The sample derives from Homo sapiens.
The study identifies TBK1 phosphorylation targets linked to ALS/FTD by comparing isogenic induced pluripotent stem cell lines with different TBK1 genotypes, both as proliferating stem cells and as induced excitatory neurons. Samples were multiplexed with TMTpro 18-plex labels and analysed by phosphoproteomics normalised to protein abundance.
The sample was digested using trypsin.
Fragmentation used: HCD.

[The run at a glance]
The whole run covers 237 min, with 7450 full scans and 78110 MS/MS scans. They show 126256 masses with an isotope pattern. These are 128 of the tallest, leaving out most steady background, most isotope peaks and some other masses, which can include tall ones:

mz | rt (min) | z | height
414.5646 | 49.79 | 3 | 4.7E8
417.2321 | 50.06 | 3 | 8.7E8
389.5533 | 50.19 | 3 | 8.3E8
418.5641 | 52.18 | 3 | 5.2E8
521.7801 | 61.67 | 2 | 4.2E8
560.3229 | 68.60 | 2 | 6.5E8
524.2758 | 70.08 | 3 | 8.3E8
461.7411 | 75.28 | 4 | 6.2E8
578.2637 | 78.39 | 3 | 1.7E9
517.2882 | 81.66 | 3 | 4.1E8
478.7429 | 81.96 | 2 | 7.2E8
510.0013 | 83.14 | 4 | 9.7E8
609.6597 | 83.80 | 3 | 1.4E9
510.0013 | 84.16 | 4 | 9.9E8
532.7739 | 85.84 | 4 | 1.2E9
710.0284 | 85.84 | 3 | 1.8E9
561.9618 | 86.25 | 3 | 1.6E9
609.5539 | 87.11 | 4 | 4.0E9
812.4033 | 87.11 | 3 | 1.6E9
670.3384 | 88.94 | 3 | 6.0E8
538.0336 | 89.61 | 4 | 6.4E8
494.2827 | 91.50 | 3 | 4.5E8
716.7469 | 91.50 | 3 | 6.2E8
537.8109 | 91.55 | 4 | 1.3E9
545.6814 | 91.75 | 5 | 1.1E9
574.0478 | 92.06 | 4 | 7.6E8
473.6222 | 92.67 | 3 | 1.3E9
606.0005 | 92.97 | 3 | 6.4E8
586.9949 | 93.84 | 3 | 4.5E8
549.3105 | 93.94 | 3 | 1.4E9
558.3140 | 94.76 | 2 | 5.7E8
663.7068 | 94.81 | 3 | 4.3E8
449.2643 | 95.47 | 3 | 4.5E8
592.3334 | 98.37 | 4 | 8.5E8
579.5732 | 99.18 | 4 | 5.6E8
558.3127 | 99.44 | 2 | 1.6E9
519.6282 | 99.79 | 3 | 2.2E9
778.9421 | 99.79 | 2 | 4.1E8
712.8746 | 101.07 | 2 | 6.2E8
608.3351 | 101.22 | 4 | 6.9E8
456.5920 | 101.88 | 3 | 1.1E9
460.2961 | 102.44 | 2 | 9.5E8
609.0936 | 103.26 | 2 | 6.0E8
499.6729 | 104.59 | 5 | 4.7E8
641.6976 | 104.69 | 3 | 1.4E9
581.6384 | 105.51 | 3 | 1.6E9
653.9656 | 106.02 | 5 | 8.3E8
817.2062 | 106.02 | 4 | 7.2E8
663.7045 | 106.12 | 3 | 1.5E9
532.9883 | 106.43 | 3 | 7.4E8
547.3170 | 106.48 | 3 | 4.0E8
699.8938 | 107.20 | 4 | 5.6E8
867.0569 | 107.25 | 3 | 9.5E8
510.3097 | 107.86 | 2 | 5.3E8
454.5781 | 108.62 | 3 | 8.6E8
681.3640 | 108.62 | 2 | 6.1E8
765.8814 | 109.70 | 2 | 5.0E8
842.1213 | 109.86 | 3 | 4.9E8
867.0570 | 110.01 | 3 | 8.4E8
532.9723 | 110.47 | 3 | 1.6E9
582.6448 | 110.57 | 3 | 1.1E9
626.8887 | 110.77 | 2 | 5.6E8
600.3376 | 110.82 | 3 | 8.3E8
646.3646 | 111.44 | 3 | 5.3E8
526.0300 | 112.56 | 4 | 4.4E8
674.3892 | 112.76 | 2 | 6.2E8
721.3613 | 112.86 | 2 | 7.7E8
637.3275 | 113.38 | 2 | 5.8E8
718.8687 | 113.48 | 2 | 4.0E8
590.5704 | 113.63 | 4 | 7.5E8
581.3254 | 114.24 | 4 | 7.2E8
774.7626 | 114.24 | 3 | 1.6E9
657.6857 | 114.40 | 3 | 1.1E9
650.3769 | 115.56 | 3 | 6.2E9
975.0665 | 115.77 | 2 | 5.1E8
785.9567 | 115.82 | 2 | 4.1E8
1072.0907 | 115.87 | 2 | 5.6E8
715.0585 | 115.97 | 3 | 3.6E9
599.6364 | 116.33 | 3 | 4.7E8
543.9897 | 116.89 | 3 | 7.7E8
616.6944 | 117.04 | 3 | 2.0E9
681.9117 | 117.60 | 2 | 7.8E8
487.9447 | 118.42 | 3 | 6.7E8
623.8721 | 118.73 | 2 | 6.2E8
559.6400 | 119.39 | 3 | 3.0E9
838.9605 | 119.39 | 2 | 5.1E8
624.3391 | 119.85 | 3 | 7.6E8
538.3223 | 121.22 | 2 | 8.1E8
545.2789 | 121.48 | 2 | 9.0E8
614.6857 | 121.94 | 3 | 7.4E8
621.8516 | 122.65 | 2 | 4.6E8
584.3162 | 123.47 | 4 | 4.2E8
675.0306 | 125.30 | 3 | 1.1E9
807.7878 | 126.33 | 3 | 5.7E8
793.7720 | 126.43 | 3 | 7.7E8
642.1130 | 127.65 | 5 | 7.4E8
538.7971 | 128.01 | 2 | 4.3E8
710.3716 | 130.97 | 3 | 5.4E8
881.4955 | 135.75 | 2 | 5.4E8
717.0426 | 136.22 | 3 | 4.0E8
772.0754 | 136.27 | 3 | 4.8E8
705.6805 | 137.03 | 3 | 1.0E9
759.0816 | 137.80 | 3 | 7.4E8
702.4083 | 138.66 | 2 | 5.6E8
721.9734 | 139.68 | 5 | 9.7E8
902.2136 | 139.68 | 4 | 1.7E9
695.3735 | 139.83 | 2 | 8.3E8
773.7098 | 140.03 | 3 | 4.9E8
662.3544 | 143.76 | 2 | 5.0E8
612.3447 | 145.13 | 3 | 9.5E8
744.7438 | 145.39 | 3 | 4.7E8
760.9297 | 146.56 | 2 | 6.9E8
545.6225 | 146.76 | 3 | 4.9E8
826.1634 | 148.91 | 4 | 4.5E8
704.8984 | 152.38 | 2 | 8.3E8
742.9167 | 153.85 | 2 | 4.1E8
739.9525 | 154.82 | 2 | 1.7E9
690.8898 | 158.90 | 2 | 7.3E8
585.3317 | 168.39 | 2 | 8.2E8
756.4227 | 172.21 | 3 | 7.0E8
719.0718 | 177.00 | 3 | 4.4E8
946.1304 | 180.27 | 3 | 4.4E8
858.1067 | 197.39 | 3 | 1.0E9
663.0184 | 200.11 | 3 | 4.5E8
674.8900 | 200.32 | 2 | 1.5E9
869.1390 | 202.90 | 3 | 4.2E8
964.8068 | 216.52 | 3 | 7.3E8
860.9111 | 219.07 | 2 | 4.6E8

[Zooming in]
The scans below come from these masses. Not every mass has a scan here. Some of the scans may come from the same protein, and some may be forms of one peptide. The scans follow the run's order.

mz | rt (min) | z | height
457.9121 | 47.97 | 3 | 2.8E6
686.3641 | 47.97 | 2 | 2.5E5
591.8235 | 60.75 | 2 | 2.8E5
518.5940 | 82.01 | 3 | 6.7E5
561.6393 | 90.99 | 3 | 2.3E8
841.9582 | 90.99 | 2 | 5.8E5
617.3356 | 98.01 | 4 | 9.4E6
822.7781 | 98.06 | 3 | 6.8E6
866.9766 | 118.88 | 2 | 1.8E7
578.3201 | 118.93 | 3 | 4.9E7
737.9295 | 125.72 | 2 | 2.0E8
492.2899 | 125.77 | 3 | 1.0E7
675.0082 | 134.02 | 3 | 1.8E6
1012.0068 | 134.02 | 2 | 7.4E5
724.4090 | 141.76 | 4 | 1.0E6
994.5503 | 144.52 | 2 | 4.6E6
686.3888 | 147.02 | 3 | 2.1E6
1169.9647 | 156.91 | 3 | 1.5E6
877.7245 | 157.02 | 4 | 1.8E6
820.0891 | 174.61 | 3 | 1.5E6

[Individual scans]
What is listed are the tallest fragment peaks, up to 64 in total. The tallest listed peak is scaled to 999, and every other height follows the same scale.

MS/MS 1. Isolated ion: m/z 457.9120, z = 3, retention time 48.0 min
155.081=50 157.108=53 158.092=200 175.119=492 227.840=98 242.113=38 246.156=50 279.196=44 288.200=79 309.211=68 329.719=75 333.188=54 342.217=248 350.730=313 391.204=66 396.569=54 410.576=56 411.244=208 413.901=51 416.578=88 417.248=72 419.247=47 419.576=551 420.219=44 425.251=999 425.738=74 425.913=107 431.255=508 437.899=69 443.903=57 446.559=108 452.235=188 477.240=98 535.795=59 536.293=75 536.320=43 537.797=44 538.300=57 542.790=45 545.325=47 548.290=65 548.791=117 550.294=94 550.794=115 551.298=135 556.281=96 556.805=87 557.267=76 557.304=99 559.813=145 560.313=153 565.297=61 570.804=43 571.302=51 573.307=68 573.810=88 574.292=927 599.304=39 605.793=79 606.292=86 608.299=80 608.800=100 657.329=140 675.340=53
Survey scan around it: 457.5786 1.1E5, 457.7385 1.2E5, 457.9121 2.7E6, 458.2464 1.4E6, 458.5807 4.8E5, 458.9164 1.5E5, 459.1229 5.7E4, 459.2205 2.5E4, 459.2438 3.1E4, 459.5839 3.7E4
Peaks accounted for: 155.08 [internal PG], 157.11 [y1-H2O], 158.09 [y1-NH3], 175.12 [y1], 242.11 [internal PGS], 246.16 [y2], 309.21 [b2^2], 333.19 [y3], 350.73 [b3-H3PO4^2], 391.20 [b3-NH3^2], 420.22 [y4], 425.25 [prec-H3PO4^3], 452.24 [prec-NH3^3], 477.24 [y5], 556.28 [y6-H2O], 557.27 [y6-NH3], 574.29 [y6], 599.30 [b8^2], 657.33 [y7-H3PO4]
Assignment: [TMTpro]-RRT[Phospho]PGSSAR
Reliability: firm

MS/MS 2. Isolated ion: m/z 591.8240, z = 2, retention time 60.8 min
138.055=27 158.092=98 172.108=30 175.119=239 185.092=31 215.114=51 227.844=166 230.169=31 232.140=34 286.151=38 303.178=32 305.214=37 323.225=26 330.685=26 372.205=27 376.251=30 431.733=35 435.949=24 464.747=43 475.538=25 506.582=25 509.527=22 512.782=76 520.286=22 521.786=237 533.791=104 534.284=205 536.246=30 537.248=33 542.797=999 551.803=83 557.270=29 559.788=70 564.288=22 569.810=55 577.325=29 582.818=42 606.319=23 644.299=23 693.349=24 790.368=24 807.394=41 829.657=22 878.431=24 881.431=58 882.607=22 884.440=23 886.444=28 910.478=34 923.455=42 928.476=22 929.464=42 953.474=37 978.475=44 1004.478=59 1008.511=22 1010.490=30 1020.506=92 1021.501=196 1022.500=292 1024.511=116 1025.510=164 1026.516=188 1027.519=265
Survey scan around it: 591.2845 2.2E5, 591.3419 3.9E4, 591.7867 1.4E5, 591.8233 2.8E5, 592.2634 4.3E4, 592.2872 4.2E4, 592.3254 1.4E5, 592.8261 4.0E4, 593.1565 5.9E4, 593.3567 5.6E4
Peaks accounted for: 158.09 [y1-NH3], 175.12 [y1], 215.11 [y2-NH3], 232.14 [y2], 286.15 [y3-NH3], 303.18 [y3], 305.21 [tag ion], 376.25 [b1], 577.33 [b3], 582.82 [prec-H2O^2], 606.32 [y6], 693.35 [y7], 790.37 [y8-NH3], 807.39 [y8]
Assignment: [TMTpro]-ANSTTTAGR
Reliability: good

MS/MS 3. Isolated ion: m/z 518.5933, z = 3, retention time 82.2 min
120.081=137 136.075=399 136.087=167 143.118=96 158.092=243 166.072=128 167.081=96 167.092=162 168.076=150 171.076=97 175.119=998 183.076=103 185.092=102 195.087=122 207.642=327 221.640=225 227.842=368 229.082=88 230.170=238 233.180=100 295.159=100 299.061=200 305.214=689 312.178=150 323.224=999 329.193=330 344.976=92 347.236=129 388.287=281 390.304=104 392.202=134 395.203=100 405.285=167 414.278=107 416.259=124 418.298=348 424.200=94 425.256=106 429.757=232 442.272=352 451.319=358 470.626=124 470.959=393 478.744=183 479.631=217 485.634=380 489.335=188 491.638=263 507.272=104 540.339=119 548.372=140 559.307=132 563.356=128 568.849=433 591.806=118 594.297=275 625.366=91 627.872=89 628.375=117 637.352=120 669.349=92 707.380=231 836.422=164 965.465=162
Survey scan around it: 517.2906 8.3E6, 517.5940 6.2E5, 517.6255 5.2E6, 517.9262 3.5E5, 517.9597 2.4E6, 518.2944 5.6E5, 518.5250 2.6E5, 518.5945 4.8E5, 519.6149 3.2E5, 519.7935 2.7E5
Peaks accounted for: 136.08 [immonium Y], 158.09 [y1-NH3], 175.12 [y1], 221.64 [b1^2], 295.16 [b2^2], 305.21 [tag ion], 395.20 [y3], 414.28 [a1], 424.20 [b4^2], 442.27 [b1], 594.30 [y5], 707.38 [y6], 836.42 [y7], 965.47 [y8]
Assignment: [TMTpro]-HM[Oxidation]EELAQGYR
Reliability: firm

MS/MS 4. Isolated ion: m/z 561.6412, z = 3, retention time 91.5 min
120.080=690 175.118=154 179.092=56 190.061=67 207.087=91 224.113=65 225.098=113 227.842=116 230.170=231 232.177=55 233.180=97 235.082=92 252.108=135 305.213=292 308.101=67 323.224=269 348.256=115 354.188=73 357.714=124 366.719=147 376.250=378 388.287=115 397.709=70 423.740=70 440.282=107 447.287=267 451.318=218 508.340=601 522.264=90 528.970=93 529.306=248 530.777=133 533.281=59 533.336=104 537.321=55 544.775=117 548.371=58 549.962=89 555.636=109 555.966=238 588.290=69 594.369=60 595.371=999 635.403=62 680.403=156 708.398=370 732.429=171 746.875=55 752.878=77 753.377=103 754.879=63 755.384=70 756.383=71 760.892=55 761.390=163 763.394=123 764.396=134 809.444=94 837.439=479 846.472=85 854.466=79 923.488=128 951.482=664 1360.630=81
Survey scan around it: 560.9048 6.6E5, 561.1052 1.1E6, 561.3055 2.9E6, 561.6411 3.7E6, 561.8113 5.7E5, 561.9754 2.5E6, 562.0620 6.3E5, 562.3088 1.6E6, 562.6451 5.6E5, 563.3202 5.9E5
Peaks accounted for: 120.08 [immonium F], 207.09 [internal HS-H2O], 224.11 [internal NH-CO], 225.10 [internal HS], 252.11 [internal NH], 305.21 [tag ion], 348.26 [a1], 357.71 [y4-H2O^2], 366.72 [y4^2], 376.25 [b1], 423.74 [y5^2], 447.29 [b2], 451.32 [y1], 508.34 [y2], 533.34 [a3], 544.78 [b7^2], 555.64 [prec-H2O^3], 555.97 [prec-NH3^3], 588.29 [b8^2], 595.37 [y3], 680.40 [a4], 708.40 [b4], 732.43 [y4], 809.44 [a5], 837.44 [b5], 846.47 [y5], 923.49 [a6], 951.48 [b6]
Assignment: [TMTpro]-AANFENHSGK[TMTpro]
Reliability: firm

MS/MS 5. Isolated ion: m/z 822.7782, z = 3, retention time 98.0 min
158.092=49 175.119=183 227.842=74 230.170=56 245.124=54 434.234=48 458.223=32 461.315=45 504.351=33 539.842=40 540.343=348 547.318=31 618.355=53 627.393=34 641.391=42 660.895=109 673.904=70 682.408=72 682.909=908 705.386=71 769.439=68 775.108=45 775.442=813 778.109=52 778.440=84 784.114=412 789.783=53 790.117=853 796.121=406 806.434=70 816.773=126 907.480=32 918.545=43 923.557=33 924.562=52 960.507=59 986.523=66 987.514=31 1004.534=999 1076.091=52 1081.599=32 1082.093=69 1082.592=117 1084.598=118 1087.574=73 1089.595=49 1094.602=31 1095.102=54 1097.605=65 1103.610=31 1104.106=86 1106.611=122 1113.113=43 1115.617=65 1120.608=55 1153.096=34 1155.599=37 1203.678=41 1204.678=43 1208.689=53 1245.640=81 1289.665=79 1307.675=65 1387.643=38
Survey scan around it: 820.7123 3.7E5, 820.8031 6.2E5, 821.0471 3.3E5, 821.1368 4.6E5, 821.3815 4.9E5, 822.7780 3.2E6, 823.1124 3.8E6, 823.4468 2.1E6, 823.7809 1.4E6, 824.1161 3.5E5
Peaks accounted for: 158.09 [y1-NH3], 175.12 [y1], 245.12 [y2-NH3], 434.23 [y4], 458.22 [internal PTTSA], 461.32 [b1], 540.34 [b4^2], 547.32 [y5], 618.36 [y6], 641.39 [b6^2], 682.91 [b7-H3PO4^2], 705.39 [y7], 790.12 [prec-H3PO4^3], 806.43 [y8], 816.77 [prec-H2O^3], 907.48 [y9], 960.51 [b12^2], 986.52 [y10-H2O], 987.51 [y10-NH3], 1004.53 [y10], 1087.57 [y11-H3PO4], 1289.67 [y13-H3PO4], 1387.64 [y13]
Assignment: [TMTpro]-RK[TMTpro]ADTTT[Phospho]PTTSAITASR
Reliability: firm

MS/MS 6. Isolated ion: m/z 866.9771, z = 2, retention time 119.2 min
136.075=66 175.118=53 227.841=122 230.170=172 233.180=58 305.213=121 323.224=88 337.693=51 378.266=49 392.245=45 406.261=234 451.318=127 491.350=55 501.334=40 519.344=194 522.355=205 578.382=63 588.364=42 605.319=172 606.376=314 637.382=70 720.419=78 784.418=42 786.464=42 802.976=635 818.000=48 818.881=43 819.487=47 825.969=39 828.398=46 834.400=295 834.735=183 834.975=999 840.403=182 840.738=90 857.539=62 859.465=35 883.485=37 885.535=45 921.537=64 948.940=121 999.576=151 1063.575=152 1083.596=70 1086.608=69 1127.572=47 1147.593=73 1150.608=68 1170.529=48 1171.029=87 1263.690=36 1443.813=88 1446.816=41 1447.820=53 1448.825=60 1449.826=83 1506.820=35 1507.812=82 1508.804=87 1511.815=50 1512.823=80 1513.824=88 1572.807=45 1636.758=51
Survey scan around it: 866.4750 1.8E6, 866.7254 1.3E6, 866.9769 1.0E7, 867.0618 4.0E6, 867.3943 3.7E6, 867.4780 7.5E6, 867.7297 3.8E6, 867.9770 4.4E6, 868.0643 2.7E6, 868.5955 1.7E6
Peaks accounted for: 305.21 [tag ion], 378.27 [a1], 406.26 [b1], 451.32 [y1], 491.35 [a2], 501.33 [b2-H2O], 519.34 [b2], 522.36 [y2], 578.38 [a3], 588.36 [b3-H2O], 606.38 [b3], 637.38 [y3], 720.42 [y4-CH4SO], 784.42 [y4], 786.46 [b5-CH4SO], 819.49 [y5-CH4SO], 834.98 [prec-CH4SO^2], 883.49 [y5], 885.54 [b6-CH4SO], 1063.58 [y7-CH4SO], 1127.57 [y7], 1147.59 [b8-CH4SO], 1150.61 [y8-CH4SO], 1263.69 [y9-CH4SO]
Assignment: [TMTpro]-TISPM[Oxidation]VM[Oxidation]DAK[TMTpro]
Reliability: firm

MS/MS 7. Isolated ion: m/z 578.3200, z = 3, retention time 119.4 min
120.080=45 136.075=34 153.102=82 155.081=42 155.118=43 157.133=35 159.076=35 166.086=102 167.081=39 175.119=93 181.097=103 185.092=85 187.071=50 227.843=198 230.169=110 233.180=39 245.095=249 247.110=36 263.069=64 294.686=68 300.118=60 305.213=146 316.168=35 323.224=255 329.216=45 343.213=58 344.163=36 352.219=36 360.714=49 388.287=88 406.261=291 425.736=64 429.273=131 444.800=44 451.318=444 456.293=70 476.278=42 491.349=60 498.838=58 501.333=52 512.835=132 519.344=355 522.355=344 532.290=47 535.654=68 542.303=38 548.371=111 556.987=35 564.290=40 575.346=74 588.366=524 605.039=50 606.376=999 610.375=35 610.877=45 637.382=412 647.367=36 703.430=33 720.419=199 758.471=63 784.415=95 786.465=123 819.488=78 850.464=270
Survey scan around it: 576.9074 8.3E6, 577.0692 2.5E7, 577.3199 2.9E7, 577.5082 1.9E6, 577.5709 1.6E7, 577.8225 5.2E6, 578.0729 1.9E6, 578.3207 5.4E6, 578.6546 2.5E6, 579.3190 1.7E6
Same neutral mass as scan 6, in a different charge state and at about the same time. Recurring here: scan 6's b1, b2, b3, y1, y2, y3 and y4.
Peaks accounted for: 159.08 [internal DA-CO], 167.08 [internal SP-H2O], 185.09 [internal SP], 187.07 [internal DA], 245.10 [internal PM[Oxidation]], 247.11 [internal M[Oxidation]V], 263.07 [internal M[Oxidation]D], 305.21 [tag ion], 344.16 [internal PM[Oxidation]V], 406.26 [b1], 451.32 [y1], 491.35 [a2], 501.33 [b2-H2O], 519.34 [b2], 522.36 [y2], 532.29 [y7-CH4SO^2], 556.99 [prec-CH4SO^3], 564.29 [y7^2], 588.37 [b3-H2O], 606.38 [b3], 637.38 [y3], 703.43 [b4], 720.42 [y4-CH4SO], 784.42 [y4], 786.47 [b5-CH4SO], 819.49 [y5-CH4SO], 850.46 [b5]
Assignment: [TMTpro]-TISPM[Oxidation]VM[Oxidation]DAK[TMTpro]
Reliability: firm

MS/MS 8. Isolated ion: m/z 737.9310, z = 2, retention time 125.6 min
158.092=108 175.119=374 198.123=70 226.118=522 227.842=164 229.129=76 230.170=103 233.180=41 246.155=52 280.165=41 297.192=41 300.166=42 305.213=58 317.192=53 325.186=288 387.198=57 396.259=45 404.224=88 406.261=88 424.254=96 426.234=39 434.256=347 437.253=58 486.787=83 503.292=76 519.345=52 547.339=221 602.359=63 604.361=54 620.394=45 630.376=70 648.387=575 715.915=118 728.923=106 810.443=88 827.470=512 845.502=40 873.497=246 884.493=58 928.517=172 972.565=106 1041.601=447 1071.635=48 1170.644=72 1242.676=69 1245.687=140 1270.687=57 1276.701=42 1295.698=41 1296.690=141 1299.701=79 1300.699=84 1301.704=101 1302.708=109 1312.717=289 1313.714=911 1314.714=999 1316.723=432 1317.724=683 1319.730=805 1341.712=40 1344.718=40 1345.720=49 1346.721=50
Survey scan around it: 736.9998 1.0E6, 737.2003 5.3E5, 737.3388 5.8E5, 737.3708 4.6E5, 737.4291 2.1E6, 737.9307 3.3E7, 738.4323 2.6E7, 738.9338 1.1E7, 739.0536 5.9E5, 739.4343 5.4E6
Peaks accounted for: 158.09 [y1-NH3], 175.12 [y1], 229.13 [y2-NH3], 246.16 [y2], 300.17 [y3-NH3], 305.21 [tag ion], 317.19 [y3], 325.19 [internal PQV], 387.20 [y4-NH3], 404.22 [y4], 406.26 [a1], 424.25 [internal PQVV], 426.23 [internal TPQV], 434.26 [b1], 503.29 [y5], 519.35 [a2], 547.34 [b2], 602.36 [y6], 620.39 [a3], 630.38 [b3-H2O], 648.39 [b3], 728.92 [prec-H2O^2], 810.44 [y8-NH3], 827.47 [y8], 845.50 [a5], 873.50 [b5], 928.52 [y9], 972.57 [b6], 1041.60 [y10], 1071.64 [b7]
Assignment: [TMTpro]-ELTPQVVSAAR
Reliability: firm

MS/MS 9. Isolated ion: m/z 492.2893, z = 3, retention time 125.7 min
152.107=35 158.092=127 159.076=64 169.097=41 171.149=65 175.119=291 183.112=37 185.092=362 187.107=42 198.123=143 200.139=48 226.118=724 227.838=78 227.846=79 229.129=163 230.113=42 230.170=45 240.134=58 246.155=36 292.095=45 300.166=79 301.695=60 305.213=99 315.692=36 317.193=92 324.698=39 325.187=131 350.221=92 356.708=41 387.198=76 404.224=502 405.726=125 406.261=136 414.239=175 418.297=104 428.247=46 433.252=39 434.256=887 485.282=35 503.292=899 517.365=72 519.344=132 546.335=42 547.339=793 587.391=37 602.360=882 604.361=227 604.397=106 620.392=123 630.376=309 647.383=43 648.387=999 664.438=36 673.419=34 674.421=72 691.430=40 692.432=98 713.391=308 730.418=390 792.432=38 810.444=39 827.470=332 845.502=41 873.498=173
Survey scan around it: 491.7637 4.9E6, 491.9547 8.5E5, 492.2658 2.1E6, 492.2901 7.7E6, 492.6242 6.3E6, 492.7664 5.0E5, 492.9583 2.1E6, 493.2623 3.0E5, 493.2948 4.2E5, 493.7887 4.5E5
The same neutral mass as scan 8, at another charge and at about the same time. The peaks in common include scan 8's b5, y1, y2, y3, y4, y5, y6 and y8.
Peaks accounted for: 158.09 [y1-NH3], 159.08 [internal SA], 169.10 [internal VS-H2O], 175.12 [y1], 187.11 [internal VS], 198.12 [internal PQ-CO], 226.12 [internal PQ], 229.13 [y2-NH3], 230.11 [internal SAA], 246.16 [y2], 300.17 [y3-NH3], 305.21 [tag ion], 317.19 [y3], 325.19 [internal PQV], 356.71 [y7-H2O^2], 387.20 [y4-NH3], 404.22 [y4], 405.73 [y8-NH3^2], 406.26 [a1], 414.24 [y8^2], 434.26 [b1], 485.28 [y5-H2O], 503.29 [y5], 519.34 [a2], 547.34 [b2], 602.36 [y6], 620.39 [a3], 630.38 [b3-H2O], 648.39 [b3], 713.39 [y7-NH3], 730.42 [y7], 810.44 [y8-NH3], 827.47 [y8], 845.50 [a5], 873.50 [b5]
Assignment: [TMTpro]-ELTPQVVSAAR
Reliability: firm

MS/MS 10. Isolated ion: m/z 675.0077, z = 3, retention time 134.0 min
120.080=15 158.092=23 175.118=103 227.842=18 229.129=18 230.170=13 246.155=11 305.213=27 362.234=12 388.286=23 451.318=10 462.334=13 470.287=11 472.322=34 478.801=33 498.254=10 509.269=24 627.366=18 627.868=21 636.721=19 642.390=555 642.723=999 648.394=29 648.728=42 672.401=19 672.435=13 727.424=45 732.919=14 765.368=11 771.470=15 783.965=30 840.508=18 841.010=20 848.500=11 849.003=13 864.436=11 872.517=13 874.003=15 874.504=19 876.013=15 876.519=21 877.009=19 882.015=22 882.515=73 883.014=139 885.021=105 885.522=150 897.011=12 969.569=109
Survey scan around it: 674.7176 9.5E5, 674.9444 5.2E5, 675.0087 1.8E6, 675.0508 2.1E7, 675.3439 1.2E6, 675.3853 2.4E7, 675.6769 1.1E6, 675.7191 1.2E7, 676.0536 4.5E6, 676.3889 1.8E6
Peaks accounted for: 120.08 [immonium F], 158.09 [y1-NH3], 175.12 [y1], 305.21 [tag ion], 362.23 [b1], 509.27 [b2], 765.37 [y6], 864.44 [y7]
Assignment: [TMTpro]-GM[Oxidation]PPGGGGEVVFSC[Carbamidomethyl]PVR
Reliability: good

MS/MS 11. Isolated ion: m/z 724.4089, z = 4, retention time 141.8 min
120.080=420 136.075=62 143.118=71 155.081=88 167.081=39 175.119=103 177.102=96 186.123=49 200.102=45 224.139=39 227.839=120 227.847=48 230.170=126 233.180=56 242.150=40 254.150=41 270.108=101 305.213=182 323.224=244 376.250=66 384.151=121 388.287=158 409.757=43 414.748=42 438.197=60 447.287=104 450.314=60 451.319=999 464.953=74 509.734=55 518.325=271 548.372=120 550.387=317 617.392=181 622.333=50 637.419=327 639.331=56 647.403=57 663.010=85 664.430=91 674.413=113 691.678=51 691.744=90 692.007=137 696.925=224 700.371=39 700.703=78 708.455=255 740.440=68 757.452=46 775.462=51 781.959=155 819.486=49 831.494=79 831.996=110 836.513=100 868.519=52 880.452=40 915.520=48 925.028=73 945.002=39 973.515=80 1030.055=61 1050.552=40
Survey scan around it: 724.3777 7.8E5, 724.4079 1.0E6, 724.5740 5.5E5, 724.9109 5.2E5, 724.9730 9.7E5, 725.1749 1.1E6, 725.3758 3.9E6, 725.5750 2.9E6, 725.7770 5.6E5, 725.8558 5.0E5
Peaks accounted for: 200.10 [internal QA], 242.15 [internal IQ], 305.21 [tag ion], 376.25 [b1], 409.76 [y5-H2O^2], 447.29 [b2], 451.32 [y1], 518.33 [b3], 550.39 [y2], 617.39 [b4], 637.42 [y3], 674.41 [b5], 696.93 [b9^2], 708.46 [y4], 740.44 [b10^2], 757.45 [b6-H2O], 775.46 [b6], 781.96 [b11-H3PO4^2], 819.49 [y5-NH3], 831.49 [b12-H3PO4^2], 832.00 [b12-H3PO4^2 13C], 836.51 [y5], 945.00 [b13^2], 973.52 [b14^2], 1030.06 [b15^2]
Assignment: [TMTpro]-AAAVGTANK[TMTpro]ST[Phospho]VEGIQASVK[TMTpro]
Reliability: fair
Not ruled out: [TMTpro]-AAAVGTANK[TMTpro]S[Phospho]TVEGIQASVK[TMTpro] - speculative

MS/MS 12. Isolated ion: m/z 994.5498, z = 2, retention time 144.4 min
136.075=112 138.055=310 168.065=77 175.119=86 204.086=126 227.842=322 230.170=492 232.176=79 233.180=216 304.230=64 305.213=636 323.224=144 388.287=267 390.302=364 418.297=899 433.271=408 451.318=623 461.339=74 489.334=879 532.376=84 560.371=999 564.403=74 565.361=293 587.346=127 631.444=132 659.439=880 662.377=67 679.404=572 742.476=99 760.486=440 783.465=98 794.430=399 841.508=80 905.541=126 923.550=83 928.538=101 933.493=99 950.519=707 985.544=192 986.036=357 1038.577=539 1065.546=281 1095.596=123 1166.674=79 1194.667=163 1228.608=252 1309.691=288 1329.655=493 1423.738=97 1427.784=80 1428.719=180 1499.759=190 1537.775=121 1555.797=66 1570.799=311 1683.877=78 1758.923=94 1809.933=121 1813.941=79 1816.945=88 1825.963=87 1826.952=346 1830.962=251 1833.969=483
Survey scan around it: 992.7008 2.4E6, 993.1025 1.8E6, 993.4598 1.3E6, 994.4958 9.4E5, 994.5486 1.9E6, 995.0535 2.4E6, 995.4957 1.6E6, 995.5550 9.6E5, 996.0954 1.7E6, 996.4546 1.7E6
Peaks accounted for: no ion series assigned
Assignment: unassigned

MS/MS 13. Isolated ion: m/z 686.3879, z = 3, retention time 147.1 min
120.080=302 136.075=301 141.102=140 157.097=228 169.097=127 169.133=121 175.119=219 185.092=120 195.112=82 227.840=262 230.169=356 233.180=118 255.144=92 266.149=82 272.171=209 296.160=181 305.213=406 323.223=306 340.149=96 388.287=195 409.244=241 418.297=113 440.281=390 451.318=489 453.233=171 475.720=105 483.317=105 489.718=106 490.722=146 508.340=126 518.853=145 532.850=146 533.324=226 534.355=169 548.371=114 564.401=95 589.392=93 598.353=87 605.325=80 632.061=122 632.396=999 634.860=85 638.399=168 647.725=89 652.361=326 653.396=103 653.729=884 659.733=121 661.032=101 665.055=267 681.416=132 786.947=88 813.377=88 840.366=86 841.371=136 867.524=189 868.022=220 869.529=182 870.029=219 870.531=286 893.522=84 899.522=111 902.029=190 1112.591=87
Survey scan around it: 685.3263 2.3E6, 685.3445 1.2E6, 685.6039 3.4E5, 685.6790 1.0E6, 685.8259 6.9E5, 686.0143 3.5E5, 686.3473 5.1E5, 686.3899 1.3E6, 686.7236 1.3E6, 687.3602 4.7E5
Peaks accounted for: 305.21 [tag ion], 418.30 [b1], 451.32 [y1], 483.32 [b3^2], 532.85 [b4^2], 533.32 [b2], 534.36 [y2-CH4SO], 589.39 [b5^2], 598.35 [y2], 653.73 [prec-H3PO4^3], 665.06 [prec-CH4SO^3], 681.42 [b7-H3PO4^2]
Assignment: [TMTpro]-LDK[TMTpro]VLS[Phospho]DM[Oxidation]K[TMTpro]
Reliability: fair

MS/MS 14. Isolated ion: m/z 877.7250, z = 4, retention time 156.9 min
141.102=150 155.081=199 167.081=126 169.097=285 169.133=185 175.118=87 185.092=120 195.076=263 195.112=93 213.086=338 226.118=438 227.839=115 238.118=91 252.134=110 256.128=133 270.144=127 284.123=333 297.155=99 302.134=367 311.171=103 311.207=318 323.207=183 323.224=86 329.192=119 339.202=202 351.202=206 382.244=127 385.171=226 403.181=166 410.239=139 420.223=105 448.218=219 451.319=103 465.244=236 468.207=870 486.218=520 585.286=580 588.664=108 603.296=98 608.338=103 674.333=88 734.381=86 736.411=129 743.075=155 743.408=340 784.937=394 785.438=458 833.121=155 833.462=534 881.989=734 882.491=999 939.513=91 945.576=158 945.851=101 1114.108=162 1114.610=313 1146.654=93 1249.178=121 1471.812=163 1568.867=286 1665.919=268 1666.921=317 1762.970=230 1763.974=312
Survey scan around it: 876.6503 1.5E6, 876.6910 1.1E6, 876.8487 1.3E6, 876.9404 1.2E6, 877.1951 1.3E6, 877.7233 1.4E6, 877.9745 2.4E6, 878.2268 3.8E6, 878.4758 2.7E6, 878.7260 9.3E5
Peaks accounted for: 141.10 [internal AP-CO], 155.08 [internal PG], 167.08 [internal PS-H2O], 169.10 [internal AP], 175.12 [y1], 185.09 [internal PS], 195.11 [internal PP], 213.09 [b2-H2O], 226.12 [internal PAG], 238.12 [internal TPG-H2O], 252.13 [internal PGP], 256.13 [internal TPG], 270.14 [internal PAT], 284.12 [b3-H2O], 297.16 [internal APAG], 302.13 [b3], 311.17 [internal PVN], 329.19 [y3], 339.20 [internal VAPA], 351.20 [internal PGPV], 385.17 [b4-H2O], 403.18 [b4], 465.24 [internal PGPVN], 486.22 [b5-H2O], 585.29 [b6-H2O], 603.30 [b6], 674.33 [b7], 736.41 [y11^2], 743.08 [y19^3], 743.41 [y19^3 13C], 784.94 [y12^2], 785.44 [y12^2 13C], 833.46 [y13^2], 881.99 [y14^2], 882.49 [y14^2 13C], 945.58 [y6], 1114.11 [y19^2], 1114.61 [y19^2 13C], 1146.65 [y8], 1471.81 [y11], 1568.87 [y12], 1665.92 [y13], 1666.92 [y13 13C], 1762.97 [y14], 1763.97 [y14 13C]
Assignment: [Acetyl]-STATTVAPAGIPATPGPVNPPPPEVSNPSK[TMTpro]PGR
Reliability: good

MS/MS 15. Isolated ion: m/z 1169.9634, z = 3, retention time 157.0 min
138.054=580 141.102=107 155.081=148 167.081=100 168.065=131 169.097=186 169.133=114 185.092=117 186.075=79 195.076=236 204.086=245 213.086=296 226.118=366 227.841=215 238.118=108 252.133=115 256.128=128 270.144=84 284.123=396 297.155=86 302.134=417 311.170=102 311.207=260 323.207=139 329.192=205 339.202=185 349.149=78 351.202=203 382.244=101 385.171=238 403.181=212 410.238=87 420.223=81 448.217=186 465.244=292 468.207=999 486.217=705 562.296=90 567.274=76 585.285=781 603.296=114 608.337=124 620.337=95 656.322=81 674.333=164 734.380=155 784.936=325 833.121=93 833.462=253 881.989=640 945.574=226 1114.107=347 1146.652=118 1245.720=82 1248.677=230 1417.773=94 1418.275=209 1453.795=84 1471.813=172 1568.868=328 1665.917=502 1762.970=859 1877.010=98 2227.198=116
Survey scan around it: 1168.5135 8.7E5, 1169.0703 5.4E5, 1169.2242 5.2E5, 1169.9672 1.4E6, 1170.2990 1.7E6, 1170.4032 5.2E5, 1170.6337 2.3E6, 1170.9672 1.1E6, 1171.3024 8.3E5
The same neutral mass as scan 14, in a different charge state and at about the same time. The peaks in common include scan 14's y11, y12, y12^2, y13, y13^2, y14, y14^2 and y19^2.
Peaks accounted for: 141.10 [internal AP-CO], 155.08 [internal PG], 167.08 [internal PS-H2O], 169.10 [internal AP], 185.09 [internal PS], 213.09 [b2-H2O], 226.12 [internal PAG], 238.12 [internal TPG-H2O], 252.13 [internal PGP], 256.13 [internal TPG], 270.14 [internal PAT], 284.12 [b3-H2O], 297.16 [internal APAG], 302.13 [b3], 311.17 [internal PVN], 329.19 [y3], 339.20 [internal VAPA], 351.20 [internal PGPV], 385.17 [b4-H2O], 403.18 [b4], 465.24 [internal PGPVN], 486.22 [b5-H2O], 562.30 [internal PGPVNP], 585.29 [b6-H2O], 603.30 [b6], 656.32 [b7-H2O], 674.33 [b7], 784.94 [y12^2], 833.46 [y13^2], 881.99 [y14^2], 945.57 [y6], 1114.11 [y19^2], 1146.65 [y8], 1245.72 [y9], 1248.68 [y22^2], 1417.77 [y26^2], 1418.28 [y26^2 13C], 1453.80 [y11-H2O], 1471.81 [y11], 1568.87 [y12], 1665.92 [y13], 1762.97 [y14], 1877.01 [y15], 2227.20 [y19]
Assignment: [Acetyl]-STATTVAPAGIPATPGPVNPPPPEVSNPSK[TMTpro]PGR
Reliability: good

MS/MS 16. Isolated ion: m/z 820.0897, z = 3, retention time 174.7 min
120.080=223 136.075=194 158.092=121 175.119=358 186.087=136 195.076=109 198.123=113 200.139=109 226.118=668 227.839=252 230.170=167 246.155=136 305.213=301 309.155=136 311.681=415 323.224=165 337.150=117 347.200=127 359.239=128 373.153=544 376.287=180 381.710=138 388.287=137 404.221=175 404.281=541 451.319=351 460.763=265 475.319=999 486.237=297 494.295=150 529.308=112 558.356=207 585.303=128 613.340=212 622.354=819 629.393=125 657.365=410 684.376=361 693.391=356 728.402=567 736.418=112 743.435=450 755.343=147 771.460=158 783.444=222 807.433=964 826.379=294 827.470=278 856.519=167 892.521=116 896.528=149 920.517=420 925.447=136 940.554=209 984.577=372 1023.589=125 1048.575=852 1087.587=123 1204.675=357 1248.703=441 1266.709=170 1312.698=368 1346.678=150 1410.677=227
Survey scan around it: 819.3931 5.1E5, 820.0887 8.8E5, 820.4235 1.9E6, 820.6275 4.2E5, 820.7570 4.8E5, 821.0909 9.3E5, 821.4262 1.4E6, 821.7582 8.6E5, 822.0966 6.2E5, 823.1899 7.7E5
Peaks accounted for: 158.09 [y1-NH3], 175.12 [y1], 186.09 [internal AN], 198.12 [internal QP-CO], 226.12 [internal QP], 246.16 [y2], 305.21 [tag ion], 359.24 [y3], 373.15 [internal PQM[Oxidation]], 376.29 [a1], 404.28 [b1], 475.32 [b2], 486.24 [internal PQM[Oxidation]L], 529.31 [y5-H3PO4], 558.36 [b3-CH4SO], 585.30 [internal PQM[Oxidation]LV], 622.35 [b3], 629.39 [b4-CH4SO], 657.37 [y7-H3PO4], 693.39 [b4], 728.40 [y8-H3PO4], 743.44 [b5-CH4SO], 755.34 [y7], 807.43 [b5], 826.38 [y8], 827.47 [y9-H3PO4], 856.52 [b6-CH4SO], 892.52 [a6], 920.52 [b6], 925.45 [y9], 940.55 [y10-H3PO4], 984.58 [b7-CH4SO], 1048.58 [b7], 1087.59 [y11-H3PO4], 1312.70 [y13-H3PO4], 1346.68 [y13-CH4SO], 1410.68 [y13]
Assignment: [TMTpro]-VAM[Oxidation]ANIQPQM[Oxidation]LVAGATS[Phospho]IAR
Reliability: fair
Not ruled out: [TMTpro]-VAM[Oxidation]ANIQPQM[Oxidation]LVAGAT[Phospho]SIAR - speculative

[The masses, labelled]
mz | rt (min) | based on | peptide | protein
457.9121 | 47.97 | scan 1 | [TMTpro]-RRT[Phospho]PGSSAR | PAGR1
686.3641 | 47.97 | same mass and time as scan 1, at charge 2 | [TMTpro]-RRT[Phospho]PGSSAR | PAGR1
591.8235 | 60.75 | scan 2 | [TMTpro]-ANSTTTAGR | BRD3
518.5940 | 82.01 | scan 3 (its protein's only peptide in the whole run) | [TMTpro]-HM[Oxidation]EELAQGYR | POLR3B (rests on one peptide)
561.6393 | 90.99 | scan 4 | [TMTpro]-AANFENHSGK[TMTpro] | VCL
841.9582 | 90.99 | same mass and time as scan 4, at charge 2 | [TMTpro]-AANFENHSGK[TMTpro] | VCL
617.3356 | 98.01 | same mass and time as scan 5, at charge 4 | [TMTpro]-RK[TMTpro]ADTTT[Phospho]PTTSAITASR | BRD3
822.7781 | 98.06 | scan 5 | [TMTpro]-RK[TMTpro]ADTTT[Phospho]PTTSAITASR | BRD3
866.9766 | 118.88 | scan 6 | [TMTpro]-TISPM[Oxidation]VM[Oxidation]DAK[TMTpro] | VCL
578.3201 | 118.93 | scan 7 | [TMTpro]-TISPM[Oxidation]VM[Oxidation]DAK[TMTpro] | VCL
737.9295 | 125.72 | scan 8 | [TMTpro]-ELTPQVVSAAR | VCL
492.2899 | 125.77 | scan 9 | [TMTpro]-ELTPQVVSAAR | VCL
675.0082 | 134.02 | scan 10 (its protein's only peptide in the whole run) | [TMTpro]-GM[Oxidation]PPGGGGEVVFSC[Carbamidomethyl]PVR | RCL1 (rests on one peptide)
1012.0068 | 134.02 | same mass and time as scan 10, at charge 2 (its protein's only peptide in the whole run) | [TMTpro]-GM[Oxidation]PPGGGGEVVFSC[Carbamidomethyl]PVR | RCL1 (rests on one peptide)
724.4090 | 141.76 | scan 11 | [TMTpro]-AAAVGTANK[TMTpro]ST[Phospho]VEGIQASVK[TMTpro] (site uncertain) | VCL
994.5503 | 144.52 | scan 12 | unassigned | -
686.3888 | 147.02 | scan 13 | [TMTpro]-LDK[TMTpro]VLS[Phospho]DM[Oxidation]K[TMTpro] (uncertain) | PAGR1, if the peptide is right
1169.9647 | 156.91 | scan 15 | [Acetyl]-STATTVAPAGIPATPGPVNPPPPEVSNPSK[TMTpro]PGR | BRD3
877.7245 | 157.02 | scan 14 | [Acetyl]-STATTVAPAGIPATPGPVNPPPPEVSNPSK[TMTpro]PGR | BRD3
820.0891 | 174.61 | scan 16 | [TMTpro]-VAM[Oxidation]ANIQPQM[Oxidation]LVAGATS[Phospho]IAR (site uncertain) | VCL

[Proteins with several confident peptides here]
- Scans 2, 5, 14 and 15: 3 peptides of Bromodomain-containing protein 3 (BRD3, Q15059). These scans cover residues 2-34, 244-260 and 540-548 of its 726 residues.
- Scans 4, 6, 7, 8, 9, 11 and 16: 5 peptides of Vinculin (VCL, P18206). These scans cover residues 630-639, 647-666, 670-680, 739-758 and 793-802 of its 1134 residues.